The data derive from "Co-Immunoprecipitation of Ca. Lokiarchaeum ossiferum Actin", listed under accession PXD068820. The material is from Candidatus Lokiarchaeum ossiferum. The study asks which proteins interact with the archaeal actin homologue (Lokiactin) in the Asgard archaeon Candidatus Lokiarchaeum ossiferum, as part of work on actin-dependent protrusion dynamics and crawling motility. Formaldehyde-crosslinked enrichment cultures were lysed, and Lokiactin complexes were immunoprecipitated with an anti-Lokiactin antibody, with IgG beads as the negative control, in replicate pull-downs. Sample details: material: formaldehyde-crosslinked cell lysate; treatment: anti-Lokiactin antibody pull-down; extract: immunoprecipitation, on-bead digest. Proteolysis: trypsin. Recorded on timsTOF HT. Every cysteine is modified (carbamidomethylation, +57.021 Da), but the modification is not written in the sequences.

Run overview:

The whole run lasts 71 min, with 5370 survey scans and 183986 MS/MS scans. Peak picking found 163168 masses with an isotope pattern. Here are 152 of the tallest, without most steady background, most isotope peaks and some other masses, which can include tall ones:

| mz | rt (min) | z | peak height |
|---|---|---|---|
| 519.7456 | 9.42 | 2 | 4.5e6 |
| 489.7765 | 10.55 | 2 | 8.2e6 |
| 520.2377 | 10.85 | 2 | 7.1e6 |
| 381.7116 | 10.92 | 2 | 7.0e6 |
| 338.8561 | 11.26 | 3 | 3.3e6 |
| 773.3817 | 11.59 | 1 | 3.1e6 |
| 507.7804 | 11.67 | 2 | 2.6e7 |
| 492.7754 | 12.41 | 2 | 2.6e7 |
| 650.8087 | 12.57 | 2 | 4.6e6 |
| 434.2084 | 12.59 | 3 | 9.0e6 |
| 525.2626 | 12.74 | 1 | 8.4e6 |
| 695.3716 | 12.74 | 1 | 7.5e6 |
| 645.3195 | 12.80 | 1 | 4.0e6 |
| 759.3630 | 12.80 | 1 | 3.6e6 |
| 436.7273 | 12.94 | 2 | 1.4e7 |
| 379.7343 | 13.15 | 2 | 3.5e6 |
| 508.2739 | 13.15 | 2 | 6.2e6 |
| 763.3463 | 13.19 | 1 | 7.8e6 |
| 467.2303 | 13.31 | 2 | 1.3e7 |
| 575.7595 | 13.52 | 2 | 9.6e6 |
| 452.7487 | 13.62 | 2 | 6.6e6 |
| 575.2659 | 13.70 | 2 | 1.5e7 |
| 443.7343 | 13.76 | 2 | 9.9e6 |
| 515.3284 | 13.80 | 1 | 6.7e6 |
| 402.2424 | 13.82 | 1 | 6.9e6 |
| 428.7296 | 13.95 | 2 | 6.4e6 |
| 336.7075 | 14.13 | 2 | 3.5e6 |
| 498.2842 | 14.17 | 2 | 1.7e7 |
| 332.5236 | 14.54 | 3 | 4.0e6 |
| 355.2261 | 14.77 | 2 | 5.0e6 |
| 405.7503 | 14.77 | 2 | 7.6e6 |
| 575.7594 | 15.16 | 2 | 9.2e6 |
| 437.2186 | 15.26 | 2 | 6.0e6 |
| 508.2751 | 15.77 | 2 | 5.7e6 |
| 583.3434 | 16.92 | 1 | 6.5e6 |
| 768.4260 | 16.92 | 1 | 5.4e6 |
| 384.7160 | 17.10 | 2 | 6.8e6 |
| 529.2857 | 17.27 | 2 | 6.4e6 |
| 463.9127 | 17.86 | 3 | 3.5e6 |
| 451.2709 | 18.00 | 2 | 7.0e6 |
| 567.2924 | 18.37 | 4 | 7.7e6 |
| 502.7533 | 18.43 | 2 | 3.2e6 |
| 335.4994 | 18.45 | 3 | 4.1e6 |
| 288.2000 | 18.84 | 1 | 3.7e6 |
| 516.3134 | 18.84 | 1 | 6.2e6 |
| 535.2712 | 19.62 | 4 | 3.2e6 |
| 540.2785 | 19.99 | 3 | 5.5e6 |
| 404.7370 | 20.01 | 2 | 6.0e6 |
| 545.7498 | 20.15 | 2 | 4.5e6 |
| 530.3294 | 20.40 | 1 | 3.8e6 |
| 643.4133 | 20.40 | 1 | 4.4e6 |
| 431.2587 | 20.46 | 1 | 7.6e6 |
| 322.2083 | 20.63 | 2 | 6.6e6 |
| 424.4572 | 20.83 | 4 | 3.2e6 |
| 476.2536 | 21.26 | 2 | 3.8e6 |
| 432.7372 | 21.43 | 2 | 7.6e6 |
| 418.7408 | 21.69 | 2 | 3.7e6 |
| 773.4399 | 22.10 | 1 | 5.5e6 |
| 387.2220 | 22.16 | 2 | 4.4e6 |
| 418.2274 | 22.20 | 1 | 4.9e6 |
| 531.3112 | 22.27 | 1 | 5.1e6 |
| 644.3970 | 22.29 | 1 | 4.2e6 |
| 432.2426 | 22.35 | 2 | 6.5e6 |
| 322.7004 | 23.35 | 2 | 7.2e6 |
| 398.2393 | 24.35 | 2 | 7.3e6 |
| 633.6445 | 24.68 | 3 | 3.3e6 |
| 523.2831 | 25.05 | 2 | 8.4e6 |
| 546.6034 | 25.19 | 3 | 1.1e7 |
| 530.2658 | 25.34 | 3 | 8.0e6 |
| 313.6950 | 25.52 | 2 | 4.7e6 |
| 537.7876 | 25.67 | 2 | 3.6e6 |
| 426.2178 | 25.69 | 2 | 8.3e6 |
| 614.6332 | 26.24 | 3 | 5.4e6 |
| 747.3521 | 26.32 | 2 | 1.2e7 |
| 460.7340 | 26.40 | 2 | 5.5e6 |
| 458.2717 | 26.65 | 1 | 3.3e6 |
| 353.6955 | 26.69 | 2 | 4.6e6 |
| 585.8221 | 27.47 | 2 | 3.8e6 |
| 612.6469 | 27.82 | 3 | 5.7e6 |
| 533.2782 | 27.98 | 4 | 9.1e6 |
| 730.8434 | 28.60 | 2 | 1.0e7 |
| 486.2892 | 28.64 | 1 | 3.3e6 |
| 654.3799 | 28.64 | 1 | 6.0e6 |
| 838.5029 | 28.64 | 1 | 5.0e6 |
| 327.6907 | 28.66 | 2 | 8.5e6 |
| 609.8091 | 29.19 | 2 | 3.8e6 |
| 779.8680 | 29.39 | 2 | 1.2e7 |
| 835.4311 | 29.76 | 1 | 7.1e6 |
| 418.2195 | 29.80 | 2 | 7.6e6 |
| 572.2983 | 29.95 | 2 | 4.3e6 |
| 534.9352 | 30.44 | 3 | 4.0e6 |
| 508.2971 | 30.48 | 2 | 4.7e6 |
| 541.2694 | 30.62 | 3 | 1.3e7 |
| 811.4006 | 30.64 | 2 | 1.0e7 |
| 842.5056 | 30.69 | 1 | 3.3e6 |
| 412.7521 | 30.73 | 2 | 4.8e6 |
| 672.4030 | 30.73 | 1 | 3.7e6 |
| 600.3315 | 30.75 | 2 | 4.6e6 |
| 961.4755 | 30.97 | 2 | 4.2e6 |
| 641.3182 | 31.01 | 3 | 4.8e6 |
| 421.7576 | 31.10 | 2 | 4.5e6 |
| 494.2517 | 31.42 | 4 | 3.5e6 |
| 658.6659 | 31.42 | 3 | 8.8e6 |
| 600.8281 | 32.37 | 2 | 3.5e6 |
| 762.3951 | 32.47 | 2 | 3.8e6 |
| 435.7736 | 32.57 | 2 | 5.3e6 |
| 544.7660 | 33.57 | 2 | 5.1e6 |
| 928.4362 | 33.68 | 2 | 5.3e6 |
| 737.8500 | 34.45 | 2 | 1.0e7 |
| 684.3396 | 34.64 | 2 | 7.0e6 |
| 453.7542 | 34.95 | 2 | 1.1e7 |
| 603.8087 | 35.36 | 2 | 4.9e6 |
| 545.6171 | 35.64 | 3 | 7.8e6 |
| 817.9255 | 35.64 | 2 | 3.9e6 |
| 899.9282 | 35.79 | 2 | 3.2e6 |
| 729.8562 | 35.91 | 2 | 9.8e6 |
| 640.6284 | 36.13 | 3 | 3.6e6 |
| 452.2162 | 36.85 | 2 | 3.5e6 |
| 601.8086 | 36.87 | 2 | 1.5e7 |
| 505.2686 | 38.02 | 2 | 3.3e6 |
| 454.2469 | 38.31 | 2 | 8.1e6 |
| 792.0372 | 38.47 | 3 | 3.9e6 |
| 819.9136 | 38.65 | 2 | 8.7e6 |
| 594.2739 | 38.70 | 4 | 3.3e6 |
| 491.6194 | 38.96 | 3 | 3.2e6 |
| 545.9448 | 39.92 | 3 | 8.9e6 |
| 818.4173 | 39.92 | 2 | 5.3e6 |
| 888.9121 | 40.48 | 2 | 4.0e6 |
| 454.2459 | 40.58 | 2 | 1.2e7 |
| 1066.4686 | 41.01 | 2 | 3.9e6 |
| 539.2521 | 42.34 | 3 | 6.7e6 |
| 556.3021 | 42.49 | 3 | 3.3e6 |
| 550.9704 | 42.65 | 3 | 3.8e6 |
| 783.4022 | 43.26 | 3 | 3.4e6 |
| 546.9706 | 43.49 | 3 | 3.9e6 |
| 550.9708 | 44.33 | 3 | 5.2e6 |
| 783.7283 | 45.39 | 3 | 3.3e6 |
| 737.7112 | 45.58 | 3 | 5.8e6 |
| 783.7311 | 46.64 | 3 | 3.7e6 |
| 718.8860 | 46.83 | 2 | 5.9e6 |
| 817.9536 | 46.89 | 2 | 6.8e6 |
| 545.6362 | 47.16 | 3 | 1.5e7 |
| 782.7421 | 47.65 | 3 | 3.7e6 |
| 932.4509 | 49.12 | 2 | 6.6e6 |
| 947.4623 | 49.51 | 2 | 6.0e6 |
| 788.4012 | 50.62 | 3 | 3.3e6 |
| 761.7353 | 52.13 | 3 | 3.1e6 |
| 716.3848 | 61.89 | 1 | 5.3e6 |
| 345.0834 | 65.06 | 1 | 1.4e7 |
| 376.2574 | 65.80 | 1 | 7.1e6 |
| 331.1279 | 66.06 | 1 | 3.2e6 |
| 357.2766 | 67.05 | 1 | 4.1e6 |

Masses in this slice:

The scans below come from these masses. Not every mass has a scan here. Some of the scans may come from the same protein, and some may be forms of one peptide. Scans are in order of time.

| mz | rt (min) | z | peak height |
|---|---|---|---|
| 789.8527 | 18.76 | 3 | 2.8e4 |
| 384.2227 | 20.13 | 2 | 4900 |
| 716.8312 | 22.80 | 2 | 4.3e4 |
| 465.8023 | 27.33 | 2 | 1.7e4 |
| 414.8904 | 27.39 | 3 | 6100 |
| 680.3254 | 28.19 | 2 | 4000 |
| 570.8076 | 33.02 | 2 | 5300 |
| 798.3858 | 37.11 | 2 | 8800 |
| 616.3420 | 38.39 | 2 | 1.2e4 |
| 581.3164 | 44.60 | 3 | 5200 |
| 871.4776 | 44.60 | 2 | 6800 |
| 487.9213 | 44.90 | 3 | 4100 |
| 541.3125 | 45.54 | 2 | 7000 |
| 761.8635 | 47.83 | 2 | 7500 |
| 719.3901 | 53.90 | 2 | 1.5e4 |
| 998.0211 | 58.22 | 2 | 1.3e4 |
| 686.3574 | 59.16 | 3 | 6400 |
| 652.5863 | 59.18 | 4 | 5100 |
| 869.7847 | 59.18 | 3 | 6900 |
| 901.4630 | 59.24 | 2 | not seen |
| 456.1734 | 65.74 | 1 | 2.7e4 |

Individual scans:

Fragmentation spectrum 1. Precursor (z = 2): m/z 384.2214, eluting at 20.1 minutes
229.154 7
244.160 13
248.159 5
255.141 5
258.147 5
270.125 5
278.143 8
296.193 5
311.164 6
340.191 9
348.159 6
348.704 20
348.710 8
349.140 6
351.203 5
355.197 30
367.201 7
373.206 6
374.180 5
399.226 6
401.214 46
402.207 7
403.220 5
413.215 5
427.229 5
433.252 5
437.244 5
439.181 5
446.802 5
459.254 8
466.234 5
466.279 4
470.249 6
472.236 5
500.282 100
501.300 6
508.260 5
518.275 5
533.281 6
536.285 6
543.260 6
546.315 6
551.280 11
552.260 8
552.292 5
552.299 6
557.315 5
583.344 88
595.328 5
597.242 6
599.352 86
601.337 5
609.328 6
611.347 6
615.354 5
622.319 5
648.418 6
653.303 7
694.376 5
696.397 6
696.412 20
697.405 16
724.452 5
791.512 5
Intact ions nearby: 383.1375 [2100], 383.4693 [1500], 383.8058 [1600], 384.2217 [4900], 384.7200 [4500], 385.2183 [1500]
Identified fragments: y3 +PER (401.214); y4 +V (500.282); y5 +V (599.352); y6 +P (696.397); y6^2 (348.704); y6-NH3^2 (340.191)
Sequences that fit:
#1 APVVPER, 95%
Protein: Ribulose bisphosphate carboxylase (NEF87_003843, A0ABY6HVK5)

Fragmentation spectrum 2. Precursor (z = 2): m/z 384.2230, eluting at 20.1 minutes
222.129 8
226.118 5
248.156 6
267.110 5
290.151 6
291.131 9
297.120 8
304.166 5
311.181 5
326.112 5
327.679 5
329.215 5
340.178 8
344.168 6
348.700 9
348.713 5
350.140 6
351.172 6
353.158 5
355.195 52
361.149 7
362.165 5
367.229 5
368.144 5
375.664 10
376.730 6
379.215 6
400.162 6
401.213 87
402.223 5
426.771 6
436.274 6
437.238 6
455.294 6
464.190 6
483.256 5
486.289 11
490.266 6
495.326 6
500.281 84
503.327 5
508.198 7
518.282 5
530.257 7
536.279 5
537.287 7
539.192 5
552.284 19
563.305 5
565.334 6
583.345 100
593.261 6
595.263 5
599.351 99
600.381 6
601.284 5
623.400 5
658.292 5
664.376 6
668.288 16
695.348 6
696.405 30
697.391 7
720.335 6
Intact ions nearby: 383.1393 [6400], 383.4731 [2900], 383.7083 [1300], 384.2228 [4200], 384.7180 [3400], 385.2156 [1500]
Same precursor as scan 1 and at about the same time. The peaks in common include scan 1's y3, y4, y5, y6 and y6^2.
Identified fragments: y2 +ER (304.166); y3 +P (401.213); y4 +V (500.281); y5 +V (599.351); y6 +P (696.405); y6^2 (348.700); b4 (367.229); y4-NH3 (483.256)
Sequences that fit:
#1 APVVPER, 98%
Protein: Ribulose bisphosphate carboxylase (NEF87_003843, A0ABY6HVK5)

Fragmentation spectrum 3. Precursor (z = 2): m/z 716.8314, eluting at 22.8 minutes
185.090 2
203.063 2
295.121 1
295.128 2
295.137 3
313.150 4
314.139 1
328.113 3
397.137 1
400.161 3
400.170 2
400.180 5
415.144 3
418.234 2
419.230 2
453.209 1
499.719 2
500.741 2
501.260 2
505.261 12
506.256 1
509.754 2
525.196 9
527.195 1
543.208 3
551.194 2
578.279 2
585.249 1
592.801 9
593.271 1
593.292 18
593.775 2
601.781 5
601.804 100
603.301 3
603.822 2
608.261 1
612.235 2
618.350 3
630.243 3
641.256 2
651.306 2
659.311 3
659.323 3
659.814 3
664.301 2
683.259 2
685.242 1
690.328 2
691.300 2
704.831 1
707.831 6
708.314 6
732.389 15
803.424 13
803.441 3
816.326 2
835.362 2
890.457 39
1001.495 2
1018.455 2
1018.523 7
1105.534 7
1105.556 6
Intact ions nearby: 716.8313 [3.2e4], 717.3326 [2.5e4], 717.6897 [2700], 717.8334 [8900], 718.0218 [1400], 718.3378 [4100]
Identified fragments: y4 (418.234); y5 +S (505.261); y6 +L (618.350); y7 +N (732.389); y8 +A (803.424); y9 +S (890.457); y10 +Q (1018.523); y10^2 (509.754); y11 +S (1105.556); y12^2 +P (601.804); y13^2 +D (659.323); b3 +DDP (328.113); b4 +S (415.144); b5 +Q (543.208); b6 +S (630.243); y10-NH3 (1001.495); y12-H2O^2 (592.801); y12-NH3^2 (593.292); b4-H2O (397.137); b5-H2O (525.196); b6-H2O (612.235); b7-H2O (683.259); a2 (203.063); precursor-H2O^2 (707.831); precursor-NH3^2 (708.314); internal PS (185.090); internal PSQ (313.150); internal PSQS (400.180)
Sequences that fit:
#1 DDPSQSANLSAEAK, 75%

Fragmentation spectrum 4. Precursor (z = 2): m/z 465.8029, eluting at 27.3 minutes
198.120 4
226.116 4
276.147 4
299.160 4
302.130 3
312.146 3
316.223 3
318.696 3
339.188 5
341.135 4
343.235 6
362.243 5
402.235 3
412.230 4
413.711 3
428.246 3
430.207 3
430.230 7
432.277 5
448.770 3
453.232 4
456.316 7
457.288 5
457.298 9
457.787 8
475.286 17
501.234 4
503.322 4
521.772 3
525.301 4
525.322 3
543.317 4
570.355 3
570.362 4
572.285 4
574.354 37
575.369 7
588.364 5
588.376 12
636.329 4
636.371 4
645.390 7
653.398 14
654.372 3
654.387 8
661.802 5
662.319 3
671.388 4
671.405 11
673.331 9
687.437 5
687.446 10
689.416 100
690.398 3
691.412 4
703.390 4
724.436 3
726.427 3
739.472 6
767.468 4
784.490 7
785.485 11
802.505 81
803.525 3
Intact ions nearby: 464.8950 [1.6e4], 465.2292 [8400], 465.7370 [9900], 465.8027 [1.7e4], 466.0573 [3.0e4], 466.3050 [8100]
Identified fragments: y4 (475.286); y5 +I (588.376); y6 +T (689.416); y7 +L (802.505); b3 +KLT (343.235); b4 +I (456.316); b5 +N (570.362); b6 +T (671.405); b7 +L (784.490); y7-NH3 (785.485); b6-H2O (653.398); b6-NH3 (654.387); b7-NH3 (767.468); precursor-NH3^2 (457.288); internal TINT (430.230)
Sequences that fit:
#1 KLTINTLK, 99%
Protein: Proteasome subunit alpha (NEF87_002554, A0ABY6HRY4)

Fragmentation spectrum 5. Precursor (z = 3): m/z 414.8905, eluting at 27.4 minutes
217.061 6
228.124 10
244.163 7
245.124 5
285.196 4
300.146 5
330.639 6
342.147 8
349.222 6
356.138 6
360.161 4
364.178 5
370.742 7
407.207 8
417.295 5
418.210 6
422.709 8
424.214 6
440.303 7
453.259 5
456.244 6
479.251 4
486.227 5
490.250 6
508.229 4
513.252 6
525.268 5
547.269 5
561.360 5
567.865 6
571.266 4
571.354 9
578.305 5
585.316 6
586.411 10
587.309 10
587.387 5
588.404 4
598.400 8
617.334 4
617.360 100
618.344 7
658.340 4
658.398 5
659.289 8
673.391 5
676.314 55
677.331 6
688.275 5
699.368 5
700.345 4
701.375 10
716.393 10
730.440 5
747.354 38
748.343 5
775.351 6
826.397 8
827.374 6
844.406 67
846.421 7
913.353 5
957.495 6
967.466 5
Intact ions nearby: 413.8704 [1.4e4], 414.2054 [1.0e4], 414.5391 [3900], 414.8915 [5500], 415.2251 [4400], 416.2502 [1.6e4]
Identified fragments: y4 (513.252); y5 +Y (676.314); y6 +A (747.354); y7 +P (844.406); y7^2 (422.709); y8 +I (957.495); y8^2 (479.251); y5-NH3 (659.289); y7-H2O (826.397); y7-NH3 (827.374)
Sequences that fit:
#1 ITAIPAYNSHR, 99%
Protein: MBL fold metallo-hydrolase (NEF87_000826, A0ABY6HMA0)

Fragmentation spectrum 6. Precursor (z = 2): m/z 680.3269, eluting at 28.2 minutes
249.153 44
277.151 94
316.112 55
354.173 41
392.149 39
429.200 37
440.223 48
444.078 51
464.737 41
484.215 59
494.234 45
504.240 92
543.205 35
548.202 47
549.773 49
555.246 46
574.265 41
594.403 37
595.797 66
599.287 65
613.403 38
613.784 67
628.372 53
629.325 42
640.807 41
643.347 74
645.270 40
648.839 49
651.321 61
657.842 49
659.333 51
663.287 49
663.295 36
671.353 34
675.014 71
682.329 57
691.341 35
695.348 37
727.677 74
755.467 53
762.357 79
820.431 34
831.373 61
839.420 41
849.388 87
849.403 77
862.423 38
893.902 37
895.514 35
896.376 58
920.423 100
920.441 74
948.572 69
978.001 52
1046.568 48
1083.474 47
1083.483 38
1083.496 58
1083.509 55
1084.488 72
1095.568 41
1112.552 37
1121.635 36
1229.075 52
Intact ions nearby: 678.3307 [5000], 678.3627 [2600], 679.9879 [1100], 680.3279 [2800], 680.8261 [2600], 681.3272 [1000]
Identified fragments: y6 (663.295); y7 +V (762.357); y8 +S (849.388); y9 +A (920.441); y10 +Y (1083.496); b2 +LY (277.151); b3 +Y (440.223); y8-H2O (831.373)
Sequences that fit:
#1 LYYASVSEENGK, 90%
Protein: Phosphoribosylamine--glycine ligase (purD, A0ABY6HXU8)

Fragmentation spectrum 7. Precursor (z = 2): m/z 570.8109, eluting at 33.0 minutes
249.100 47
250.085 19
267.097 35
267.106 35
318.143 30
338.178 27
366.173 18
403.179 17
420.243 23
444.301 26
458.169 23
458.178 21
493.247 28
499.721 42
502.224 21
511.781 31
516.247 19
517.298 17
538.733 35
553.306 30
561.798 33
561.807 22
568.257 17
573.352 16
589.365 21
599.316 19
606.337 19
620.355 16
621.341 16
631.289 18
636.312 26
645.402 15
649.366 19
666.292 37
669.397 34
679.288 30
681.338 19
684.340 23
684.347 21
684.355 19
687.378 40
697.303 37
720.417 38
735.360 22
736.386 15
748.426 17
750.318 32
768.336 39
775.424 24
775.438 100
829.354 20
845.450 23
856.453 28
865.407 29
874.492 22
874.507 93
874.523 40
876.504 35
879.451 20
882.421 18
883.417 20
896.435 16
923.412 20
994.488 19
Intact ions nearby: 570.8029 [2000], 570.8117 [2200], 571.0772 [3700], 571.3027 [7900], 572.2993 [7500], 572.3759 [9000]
Identified fragments: y5 (573.352); y7 +MA (775.438); y8 +V (874.507); b2 +EH (267.106); b3 +V (366.173); b5 +MA (568.257); b6 +E (697.303); b7 +A (768.336); b9 +LI (994.488); b2-H2O (249.100); b6-H2O (679.288); b7-H2O (750.318); a3 (338.178); precursor-H2O^2 (561.798)
Sequences that fit:
#1 EHVMAEALIK, 98%
Protein: Phosphoribosylamine--glycine ligase (purD, A0ABY6HXU8)

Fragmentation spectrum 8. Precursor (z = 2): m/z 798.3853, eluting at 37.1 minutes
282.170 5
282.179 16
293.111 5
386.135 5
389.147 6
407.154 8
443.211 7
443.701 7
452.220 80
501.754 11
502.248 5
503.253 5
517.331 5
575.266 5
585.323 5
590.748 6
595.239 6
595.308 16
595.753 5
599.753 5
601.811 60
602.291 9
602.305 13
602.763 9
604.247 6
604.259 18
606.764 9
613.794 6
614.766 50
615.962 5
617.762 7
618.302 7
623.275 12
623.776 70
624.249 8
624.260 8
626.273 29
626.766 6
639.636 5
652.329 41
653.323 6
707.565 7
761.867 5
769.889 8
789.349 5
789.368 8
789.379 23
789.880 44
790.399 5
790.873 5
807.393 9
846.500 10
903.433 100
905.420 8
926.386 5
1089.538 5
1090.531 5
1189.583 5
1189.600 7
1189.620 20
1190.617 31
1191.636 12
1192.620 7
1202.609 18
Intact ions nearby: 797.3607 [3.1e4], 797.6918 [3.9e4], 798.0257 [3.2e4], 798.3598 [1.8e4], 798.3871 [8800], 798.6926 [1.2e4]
Identified fragments: y4 (517.331); y7 +SLE (846.500); y10 +PDM (1189.620); y10^2 (595.308); y11^2 +N (652.329); b2 +EY (293.111); b3 +N (407.154); b3-H2O (389.147); precursor-H2O^2 (789.379); precursor-NH3^2 (789.880)
Sequences that fit:
#1 EYNPDMSLEELKK, 90%
Protein: Proteasome subunit alpha (NEF87_002554, A0ABY6HRY4)

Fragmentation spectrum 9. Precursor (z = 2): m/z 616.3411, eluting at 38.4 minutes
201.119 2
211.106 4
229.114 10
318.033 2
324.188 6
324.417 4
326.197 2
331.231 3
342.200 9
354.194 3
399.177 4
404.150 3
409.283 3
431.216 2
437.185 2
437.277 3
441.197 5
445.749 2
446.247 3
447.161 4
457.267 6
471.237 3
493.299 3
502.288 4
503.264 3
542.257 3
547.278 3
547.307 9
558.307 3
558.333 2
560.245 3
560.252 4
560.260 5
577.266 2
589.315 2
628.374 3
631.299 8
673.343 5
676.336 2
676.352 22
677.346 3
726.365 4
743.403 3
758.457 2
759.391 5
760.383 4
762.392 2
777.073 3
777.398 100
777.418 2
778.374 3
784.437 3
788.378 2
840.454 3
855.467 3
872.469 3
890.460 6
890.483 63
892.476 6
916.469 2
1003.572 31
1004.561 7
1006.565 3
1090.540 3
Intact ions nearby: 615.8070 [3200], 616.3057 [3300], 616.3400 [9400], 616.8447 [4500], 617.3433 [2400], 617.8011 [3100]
Identified fragments: y3 +LAK (331.231); y5 +TD (547.307); y6 +E (676.352); y7 +T (777.398); y8 +I (890.483); y8^2 (445.749); y9 +I (1003.572); y9^2 (502.288); b3 +EVI (342.200); y7-H2O (759.391); y7-NH3 (760.383); y8-H2O (872.469); b2-H2O (211.106); b3-H2O (324.188); b4-H2O (437.277); a2 (201.119); internal IITE (457.267); y8^2 iso1 (446.247)
Sequences that fit:
#1 EVIITETDLAK, 99%
Protein: Nudix hydrolase domain-containing protein (NEF87_002920, A0ABY6HSZ0)

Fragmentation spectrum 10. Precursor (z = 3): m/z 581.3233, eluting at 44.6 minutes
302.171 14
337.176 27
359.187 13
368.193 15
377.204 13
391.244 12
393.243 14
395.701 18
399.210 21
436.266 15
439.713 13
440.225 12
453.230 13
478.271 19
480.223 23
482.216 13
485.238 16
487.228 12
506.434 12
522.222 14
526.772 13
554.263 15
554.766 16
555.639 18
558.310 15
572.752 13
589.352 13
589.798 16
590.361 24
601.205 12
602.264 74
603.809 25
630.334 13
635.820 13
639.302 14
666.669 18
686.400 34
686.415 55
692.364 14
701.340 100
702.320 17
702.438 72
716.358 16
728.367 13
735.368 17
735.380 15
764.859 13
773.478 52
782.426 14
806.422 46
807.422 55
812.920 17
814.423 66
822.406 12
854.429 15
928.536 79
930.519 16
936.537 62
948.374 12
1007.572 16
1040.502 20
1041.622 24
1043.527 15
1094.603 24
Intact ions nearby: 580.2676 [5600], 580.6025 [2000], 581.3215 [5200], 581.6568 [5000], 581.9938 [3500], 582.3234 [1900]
Identified fragments: y5 (589.352); y6 +L (702.438); y7 +A (773.478); y8 +Y (936.537); y9 +A (1007.572); y10 +S (1094.603); b6 (735.380); b6^2 (368.193); b7 +A (806.422); b8^2 +Y (485.238); b9 +A (1040.502); b5-H2O (630.334); b6-H2O^2 (359.187); a3 (391.244)
Sequences that fit:
#1 RVYQTSAYALLIDTK, 90%
Protein: Nudix hydrolase domain-containing protein (NEF87_002920, A0ABY6HSZ0)

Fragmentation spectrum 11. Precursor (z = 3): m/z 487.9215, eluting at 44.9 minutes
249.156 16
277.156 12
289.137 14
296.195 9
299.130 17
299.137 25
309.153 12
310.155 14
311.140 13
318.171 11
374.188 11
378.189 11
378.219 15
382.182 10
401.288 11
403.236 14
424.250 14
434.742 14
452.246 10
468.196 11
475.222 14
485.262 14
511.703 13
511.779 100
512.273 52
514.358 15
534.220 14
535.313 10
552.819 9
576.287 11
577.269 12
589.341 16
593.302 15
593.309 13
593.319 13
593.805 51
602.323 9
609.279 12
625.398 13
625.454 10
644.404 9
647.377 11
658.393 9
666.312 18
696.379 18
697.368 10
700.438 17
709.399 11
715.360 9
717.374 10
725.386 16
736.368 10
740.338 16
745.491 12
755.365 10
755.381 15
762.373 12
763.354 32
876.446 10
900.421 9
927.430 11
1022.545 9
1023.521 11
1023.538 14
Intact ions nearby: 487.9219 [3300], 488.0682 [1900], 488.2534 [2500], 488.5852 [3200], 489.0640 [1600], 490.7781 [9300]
Identified fragments: y6 (755.381); y6^2 (378.189); y7^2 +I (434.742); y9 +PG (1022.545); y9^2 (511.779); y10^2 +Y (593.309); b2 +LY (277.156); y11-NH3^2 (666.312); b5-H2O (576.287); a2 (249.156)
Sequences that fit:
#1 LYYPGIHGDWIK, 90%
Protein: Nudix hydrolase domain-containing protein (NEF87_002920, A0ABY6HSZ0)

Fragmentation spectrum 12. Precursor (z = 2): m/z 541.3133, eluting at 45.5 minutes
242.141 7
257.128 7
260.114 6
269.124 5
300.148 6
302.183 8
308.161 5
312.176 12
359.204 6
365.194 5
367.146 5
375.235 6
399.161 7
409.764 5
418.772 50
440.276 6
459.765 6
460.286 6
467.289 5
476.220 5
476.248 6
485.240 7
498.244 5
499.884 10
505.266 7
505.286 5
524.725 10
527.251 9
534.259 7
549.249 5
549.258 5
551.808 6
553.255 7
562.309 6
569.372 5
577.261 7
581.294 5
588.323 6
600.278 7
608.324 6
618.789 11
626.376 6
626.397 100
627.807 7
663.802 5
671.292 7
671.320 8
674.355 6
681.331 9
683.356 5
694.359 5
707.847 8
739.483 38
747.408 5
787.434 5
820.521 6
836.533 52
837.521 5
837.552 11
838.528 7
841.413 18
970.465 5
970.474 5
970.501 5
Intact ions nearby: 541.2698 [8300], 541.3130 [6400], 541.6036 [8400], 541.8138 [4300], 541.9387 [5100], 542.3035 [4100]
Identified fragments: y5 (569.372); y6 +G (626.397); y7 +I (739.483); y8 +P (836.533); y8^2 (418.772); b6-H2O (608.324)
Sequences that fit:
#1 MNPIGLAPLR, 90%
Protein: Nudix hydrolase domain-containing protein (NEF87_002920, A0ABY6HSZ0)

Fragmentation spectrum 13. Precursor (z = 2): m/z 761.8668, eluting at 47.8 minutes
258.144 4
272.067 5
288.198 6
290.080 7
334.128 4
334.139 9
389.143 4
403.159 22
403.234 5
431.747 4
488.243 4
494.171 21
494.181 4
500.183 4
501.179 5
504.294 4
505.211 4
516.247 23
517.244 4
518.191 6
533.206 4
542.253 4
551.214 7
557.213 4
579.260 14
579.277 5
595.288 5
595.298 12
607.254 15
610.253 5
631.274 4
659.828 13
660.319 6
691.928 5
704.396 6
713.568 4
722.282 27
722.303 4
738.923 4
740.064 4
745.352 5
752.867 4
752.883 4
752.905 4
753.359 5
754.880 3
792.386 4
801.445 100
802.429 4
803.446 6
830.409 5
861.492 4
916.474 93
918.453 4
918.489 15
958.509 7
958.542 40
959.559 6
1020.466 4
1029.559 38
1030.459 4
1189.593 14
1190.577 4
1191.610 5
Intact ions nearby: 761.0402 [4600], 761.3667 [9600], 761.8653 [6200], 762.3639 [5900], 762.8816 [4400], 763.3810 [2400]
Identified fragments: y3 +DIR (403.234); y6 +SLT (704.396); y7 +P (801.445); y8 +D (916.474); y9 +I (1029.559); y10 +C (1189.593); y10^2 (595.298); y11^2 +E (659.828); b3 +GFE (334.139); b4 +C (494.171); b5 +I (607.254); b6 +D (722.282); a5 (579.260); precursor-H2O^2 (752.867); precursor-NH3^2 (753.359); internal EC (290.080); internal ECID (518.191)
Sequences that fit:
#1 GFECIDPSLTDIR, 99%
Protein: Nudix hydrolase domain-containing protein (NEF87_002920, A0ABY6HSZ0)

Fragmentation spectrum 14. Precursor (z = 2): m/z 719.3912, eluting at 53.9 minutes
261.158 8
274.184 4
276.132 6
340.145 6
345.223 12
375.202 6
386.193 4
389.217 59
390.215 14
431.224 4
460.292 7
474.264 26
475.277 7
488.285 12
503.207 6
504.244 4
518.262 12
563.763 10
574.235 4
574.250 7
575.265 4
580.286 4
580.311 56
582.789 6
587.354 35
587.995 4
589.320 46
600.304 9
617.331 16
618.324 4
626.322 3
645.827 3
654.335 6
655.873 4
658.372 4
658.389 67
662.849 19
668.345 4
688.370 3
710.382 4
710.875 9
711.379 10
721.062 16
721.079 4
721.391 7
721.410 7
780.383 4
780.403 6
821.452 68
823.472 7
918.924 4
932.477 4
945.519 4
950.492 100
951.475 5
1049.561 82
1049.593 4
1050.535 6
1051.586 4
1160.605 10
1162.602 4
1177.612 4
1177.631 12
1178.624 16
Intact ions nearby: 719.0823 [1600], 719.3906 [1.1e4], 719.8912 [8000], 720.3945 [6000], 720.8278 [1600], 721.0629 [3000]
Identified fragments: y2 +VR (274.184); y3 +A (345.223); y4 +E (474.264); y5 +I (587.354); y6 +A (658.389); y7 +Y (821.452); y8 +E (950.492); y9 +V (1049.561); y10 +Q (1177.612); y10^2 (589.320); y11^2 +F (662.849); b2 +LF (261.158); b3 +Q (389.217); b4 +V (488.285); b5 +E (617.331); b6 +Y (780.383); y8-H2O (932.477); y10-NH3 (1160.605); y10-H2O^2 (580.311); y11-NH3^2 (654.335); b5-NH3 (600.304); a4 (460.292); precursor-H2O^2 (710.382); precursor-NH3^2 (710.875); internal FQ (276.132); internal FQV (375.202); internal FQVE (504.244); precursor-NH3^2 iso1 (711.379)
Sequences that fit:
#1 LFQVEYAIEAVR, 99%
Protein: Proteasome subunit alpha (NEF87_002554, A0ABY6HRY4)

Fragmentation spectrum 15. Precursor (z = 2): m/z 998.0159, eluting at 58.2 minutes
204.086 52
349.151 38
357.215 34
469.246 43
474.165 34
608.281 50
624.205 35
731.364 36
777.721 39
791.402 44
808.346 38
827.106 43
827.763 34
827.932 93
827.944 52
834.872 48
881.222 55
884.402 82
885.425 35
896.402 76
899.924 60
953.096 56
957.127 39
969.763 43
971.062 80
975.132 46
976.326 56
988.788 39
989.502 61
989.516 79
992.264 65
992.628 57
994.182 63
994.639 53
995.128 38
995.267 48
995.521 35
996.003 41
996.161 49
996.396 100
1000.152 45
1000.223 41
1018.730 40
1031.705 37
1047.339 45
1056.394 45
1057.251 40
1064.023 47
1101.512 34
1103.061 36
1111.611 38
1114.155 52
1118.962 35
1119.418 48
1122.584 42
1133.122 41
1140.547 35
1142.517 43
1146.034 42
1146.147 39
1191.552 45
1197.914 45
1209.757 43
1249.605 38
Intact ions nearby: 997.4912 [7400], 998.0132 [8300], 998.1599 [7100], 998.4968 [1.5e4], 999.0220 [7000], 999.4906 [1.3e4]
Identified fragments: y10 (1111.611); y15^2 (827.944); b9 (884.402); b12-H2O (1191.552); precursor-NH3^2 (989.502)
Sequences that fit:
#1 PGDAPVAEFPIDDVNVLAR, 40%
Protein: Desulfoferrodoxin ferrous iron-binding domain-containing protein (NEF87_000309, A0ABY6HNF0), if the peptide is right

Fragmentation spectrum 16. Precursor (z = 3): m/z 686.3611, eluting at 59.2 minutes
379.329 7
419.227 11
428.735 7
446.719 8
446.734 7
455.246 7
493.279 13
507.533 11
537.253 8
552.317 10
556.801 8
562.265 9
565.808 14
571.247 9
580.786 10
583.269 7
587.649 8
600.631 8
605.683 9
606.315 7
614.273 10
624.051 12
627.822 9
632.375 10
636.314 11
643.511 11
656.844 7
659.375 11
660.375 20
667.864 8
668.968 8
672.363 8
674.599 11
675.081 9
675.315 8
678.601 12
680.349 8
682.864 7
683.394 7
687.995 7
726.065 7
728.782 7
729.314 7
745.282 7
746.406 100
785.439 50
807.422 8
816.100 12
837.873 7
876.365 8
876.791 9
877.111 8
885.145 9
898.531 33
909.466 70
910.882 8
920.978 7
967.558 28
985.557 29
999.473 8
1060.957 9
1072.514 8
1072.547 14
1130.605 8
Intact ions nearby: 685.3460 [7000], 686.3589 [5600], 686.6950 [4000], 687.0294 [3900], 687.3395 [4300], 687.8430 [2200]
Identified fragments: y6 (659.375); y7 +S (746.406); y8 +Y (909.466); y8^2 (455.246); y9 +Y (1072.547); b6 (672.363); b7 +L (785.439); b8 +L (898.531); b9 +S (985.557); b9^2 (493.279); y8-NH3^2 (446.719); y11-H2O^2 (627.822); y16-NH3^2 (920.978); b9-H2O (967.558); b10-H2O (1130.605); b10-H2O^2 (565.808); precursor-H2O^3 (680.349)
Sequences that fit:
#1 AKTEELLLSYYSDLVNAK, 90%
Protein: Nudix hydrolase domain-containing protein (NEF87_002920, A0ABY6HSZ0)

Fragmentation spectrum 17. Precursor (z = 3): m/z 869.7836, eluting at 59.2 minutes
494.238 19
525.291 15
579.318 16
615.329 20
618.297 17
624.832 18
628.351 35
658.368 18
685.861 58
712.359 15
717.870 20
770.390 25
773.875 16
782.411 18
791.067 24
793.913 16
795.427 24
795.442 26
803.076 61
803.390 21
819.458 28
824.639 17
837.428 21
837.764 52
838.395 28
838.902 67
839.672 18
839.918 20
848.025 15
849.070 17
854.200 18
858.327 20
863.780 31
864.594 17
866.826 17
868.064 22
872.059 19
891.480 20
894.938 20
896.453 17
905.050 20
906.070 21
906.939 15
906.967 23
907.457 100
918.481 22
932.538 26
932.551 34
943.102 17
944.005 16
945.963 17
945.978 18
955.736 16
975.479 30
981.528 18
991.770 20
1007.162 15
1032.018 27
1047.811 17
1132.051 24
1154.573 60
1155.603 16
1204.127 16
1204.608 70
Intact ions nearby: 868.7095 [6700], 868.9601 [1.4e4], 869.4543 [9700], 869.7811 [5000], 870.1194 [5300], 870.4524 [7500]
Identified fragments: y7 (819.458); y8 +I (932.551); y10^2 +HW (628.351); y11^2 +D (685.861); y15^2 (906.967); y16^2 +H (975.479); y17^2 +L (1032.018); y20^2 +GST (1154.573); y21^2 +V (1204.127); y21^3 (803.076); b7 (658.368); b8 +H (795.442); b15^2 (838.395); b16^2 +I (894.938); b20^2 (1132.051); precursor-H2O^3 (863.780)
Sequences that fit:
#1 VTVGSTLHPMVDDHWITMIEVVK, 90%
Protein: Desulfoferrodoxin ferrous iron-binding domain-containing protein (NEF87_000309, A0ABY6HNF0)

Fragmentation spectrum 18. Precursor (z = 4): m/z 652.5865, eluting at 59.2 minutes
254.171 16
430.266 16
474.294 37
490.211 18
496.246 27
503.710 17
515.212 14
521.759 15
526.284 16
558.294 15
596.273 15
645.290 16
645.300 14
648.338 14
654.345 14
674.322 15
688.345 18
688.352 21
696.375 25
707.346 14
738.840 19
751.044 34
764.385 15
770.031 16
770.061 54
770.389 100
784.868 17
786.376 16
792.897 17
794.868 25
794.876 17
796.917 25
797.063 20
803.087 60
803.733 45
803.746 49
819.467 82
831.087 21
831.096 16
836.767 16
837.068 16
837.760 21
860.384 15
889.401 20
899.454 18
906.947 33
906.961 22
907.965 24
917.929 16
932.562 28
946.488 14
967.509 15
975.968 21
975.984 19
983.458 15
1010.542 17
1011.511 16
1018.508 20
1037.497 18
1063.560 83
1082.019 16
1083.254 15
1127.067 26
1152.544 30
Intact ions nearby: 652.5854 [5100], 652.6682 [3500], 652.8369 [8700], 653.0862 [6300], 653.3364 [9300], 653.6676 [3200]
The same neutral mass as scan 17, at another charge and at about the same time. Recurring here: that scan's y7, y8, y15^2 and y21^3.
Identified fragments: y4 (474.294); y7 +TMI (819.467); y8 +I (932.562); y13^2 (792.897); y15^2 +PM (906.961); y17^3 +LH (688.352); y19^3 +ST (751.044); y20^3 +G (770.061); y21^3 +V (803.087); y22^3 +T (836.767); b18^3 (674.322); precursor-NH3^4 (648.338); y20^3 iso1 (770.389)
Sequences that fit:
#1 VTVGSTLHPMVDDHWITMIEVVK, 99%
Protein: Desulfoferrodoxin ferrous iron-binding domain-containing protein (NEF87_000309, A0ABY6HNF0)

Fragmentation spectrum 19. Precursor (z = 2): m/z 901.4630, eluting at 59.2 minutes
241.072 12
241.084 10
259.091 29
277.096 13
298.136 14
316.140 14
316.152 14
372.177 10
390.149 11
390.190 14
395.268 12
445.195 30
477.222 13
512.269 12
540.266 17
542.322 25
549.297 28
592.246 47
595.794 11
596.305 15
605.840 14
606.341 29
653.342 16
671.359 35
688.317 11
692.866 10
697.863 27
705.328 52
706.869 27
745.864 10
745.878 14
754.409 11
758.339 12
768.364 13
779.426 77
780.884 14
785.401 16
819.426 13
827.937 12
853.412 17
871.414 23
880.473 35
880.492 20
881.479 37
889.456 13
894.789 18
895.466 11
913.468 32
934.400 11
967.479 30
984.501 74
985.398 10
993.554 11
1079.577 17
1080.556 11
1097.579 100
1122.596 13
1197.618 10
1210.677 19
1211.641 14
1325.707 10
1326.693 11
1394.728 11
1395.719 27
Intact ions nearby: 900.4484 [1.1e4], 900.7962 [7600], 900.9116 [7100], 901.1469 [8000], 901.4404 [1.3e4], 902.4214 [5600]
Identified fragments: y3 +LEE (390.190); y4 +S (477.222); y5 +D (592.246); y6 +L (705.328); y8 +AL (889.456); b5 (542.322); b6 +E (671.359); b7 +N (785.401); b8 +Q (913.468); b9 +A (984.501); b10 +L (1097.579); b11 +L (1210.677); b12 +D (1325.707); y2-H2O (259.091); y3-H2O (372.177); b4-H2O (395.268); b6-H2O (653.342); b7-NH3 (768.364); b8-H2O (895.466); b9-NH3 (967.479); b10-H2O (1079.577); b10-NH3 (1080.556); b13-H2O (1394.728); b13-NH3 (1395.719); internal SVE (316.152); internal SVEE (445.195)
Sequences that fit:
#1 LLSVEENQALLDSLEE, 99%
Protein: Proteasome subunit alpha (NEF87_002554, A0ABY6HRY4)

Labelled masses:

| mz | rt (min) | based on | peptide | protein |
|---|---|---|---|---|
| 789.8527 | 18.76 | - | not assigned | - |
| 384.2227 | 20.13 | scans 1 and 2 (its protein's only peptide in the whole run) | APVVPER | Ribulose bisphosphate carboxylase (A0ABY6HVK5) (rests on one peptide) |
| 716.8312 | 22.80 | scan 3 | DDPSQSANLSAEAK (uncertain) | - |
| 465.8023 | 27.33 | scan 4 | KLTINTLK | Proteasome subunit alpha (A0ABY6HRY4) |
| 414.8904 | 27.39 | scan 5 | ITAIPAYNSHR | MBL fold metallo-hydrolase (A0ABY6HMA0) |
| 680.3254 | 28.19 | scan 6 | LYYASVSEENGK | purD |
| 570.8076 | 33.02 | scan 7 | EHVMAEALIK | purD |
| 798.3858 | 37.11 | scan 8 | EYNPDMSLEELKK | Proteasome subunit alpha (A0ABY6HRY4) |
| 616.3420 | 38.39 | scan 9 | EVIITETDLAK | Nudix hydrolase domain-containing protein (A0ABY6HSZ0) |
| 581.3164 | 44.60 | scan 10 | RVYQTSAYALLIDTK | Nudix hydrolase domain-containing protein (A0ABY6HSZ0) |
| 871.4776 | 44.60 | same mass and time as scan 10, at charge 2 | RVYQTSAYALLIDTK | Nudix hydrolase domain-containing protein (A0ABY6HSZ0) |
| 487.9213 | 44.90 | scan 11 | LYYPGIHGDWIK | Nudix hydrolase domain-containing protein (A0ABY6HSZ0) |
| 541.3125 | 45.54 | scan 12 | MNPIGLAPLR | Nudix hydrolase domain-containing protein (A0ABY6HSZ0) |
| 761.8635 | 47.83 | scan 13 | GFECIDPSLTDIR | Nudix hydrolase domain-containing protein (A0ABY6HSZ0) |
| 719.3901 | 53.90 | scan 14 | LFQVEYAIEAVR | Proteasome subunit alpha (A0ABY6HRY4) |
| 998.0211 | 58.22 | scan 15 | PGDAPVAEFPIDDVNVLAR (only a guess) | Desulfoferrodoxin ferrous iron-binding domain-containing protein (A0ABY6HNF0), if the peptide is right |
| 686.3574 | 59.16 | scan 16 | AKTEELLLSYYSDLVNAK | Nudix hydrolase domain-containing protein (A0ABY6HSZ0) |
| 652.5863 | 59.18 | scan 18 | VTVGSTLHPMVDDHWITMIEVVK | Desulfoferrodoxin ferrous iron-binding domain-containing protein (A0ABY6HNF0) |
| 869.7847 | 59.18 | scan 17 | VTVGSTLHPMVDDHWITMIEVVK | Desulfoferrodoxin ferrous iron-binding domain-containing protein (A0ABY6HNF0) |
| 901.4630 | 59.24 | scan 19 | LLSVEENQALLDSLEE | Proteasome subunit alpha (A0ABY6HRY4) |
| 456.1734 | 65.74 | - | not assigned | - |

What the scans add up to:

- Scans 4, 8, 14 and 19: 4 peptides of Proteasome subunit alpha (NEF87_002554, A0ABY6HRY4). These scans cover residues 16-27, 174-193 and 219-234 of its 234 residues.
- Scans 6 and 7: 2 peptides of Phosphoribosylamine--glycine ligase (purD, A0ABY6HXU8). These scans cover residues 13-22 and 368-379 of its 440 residues.
- Scans 9, 10, 11, 12, 13 and 16: 6 peptides of Nudix hydrolase domain-containing protein (NEF87_002920, A0ABY6HSZ0). These scans cover residues 87-98, 154-163, 193-210, 337-349 and 372-397 of its 450 residues.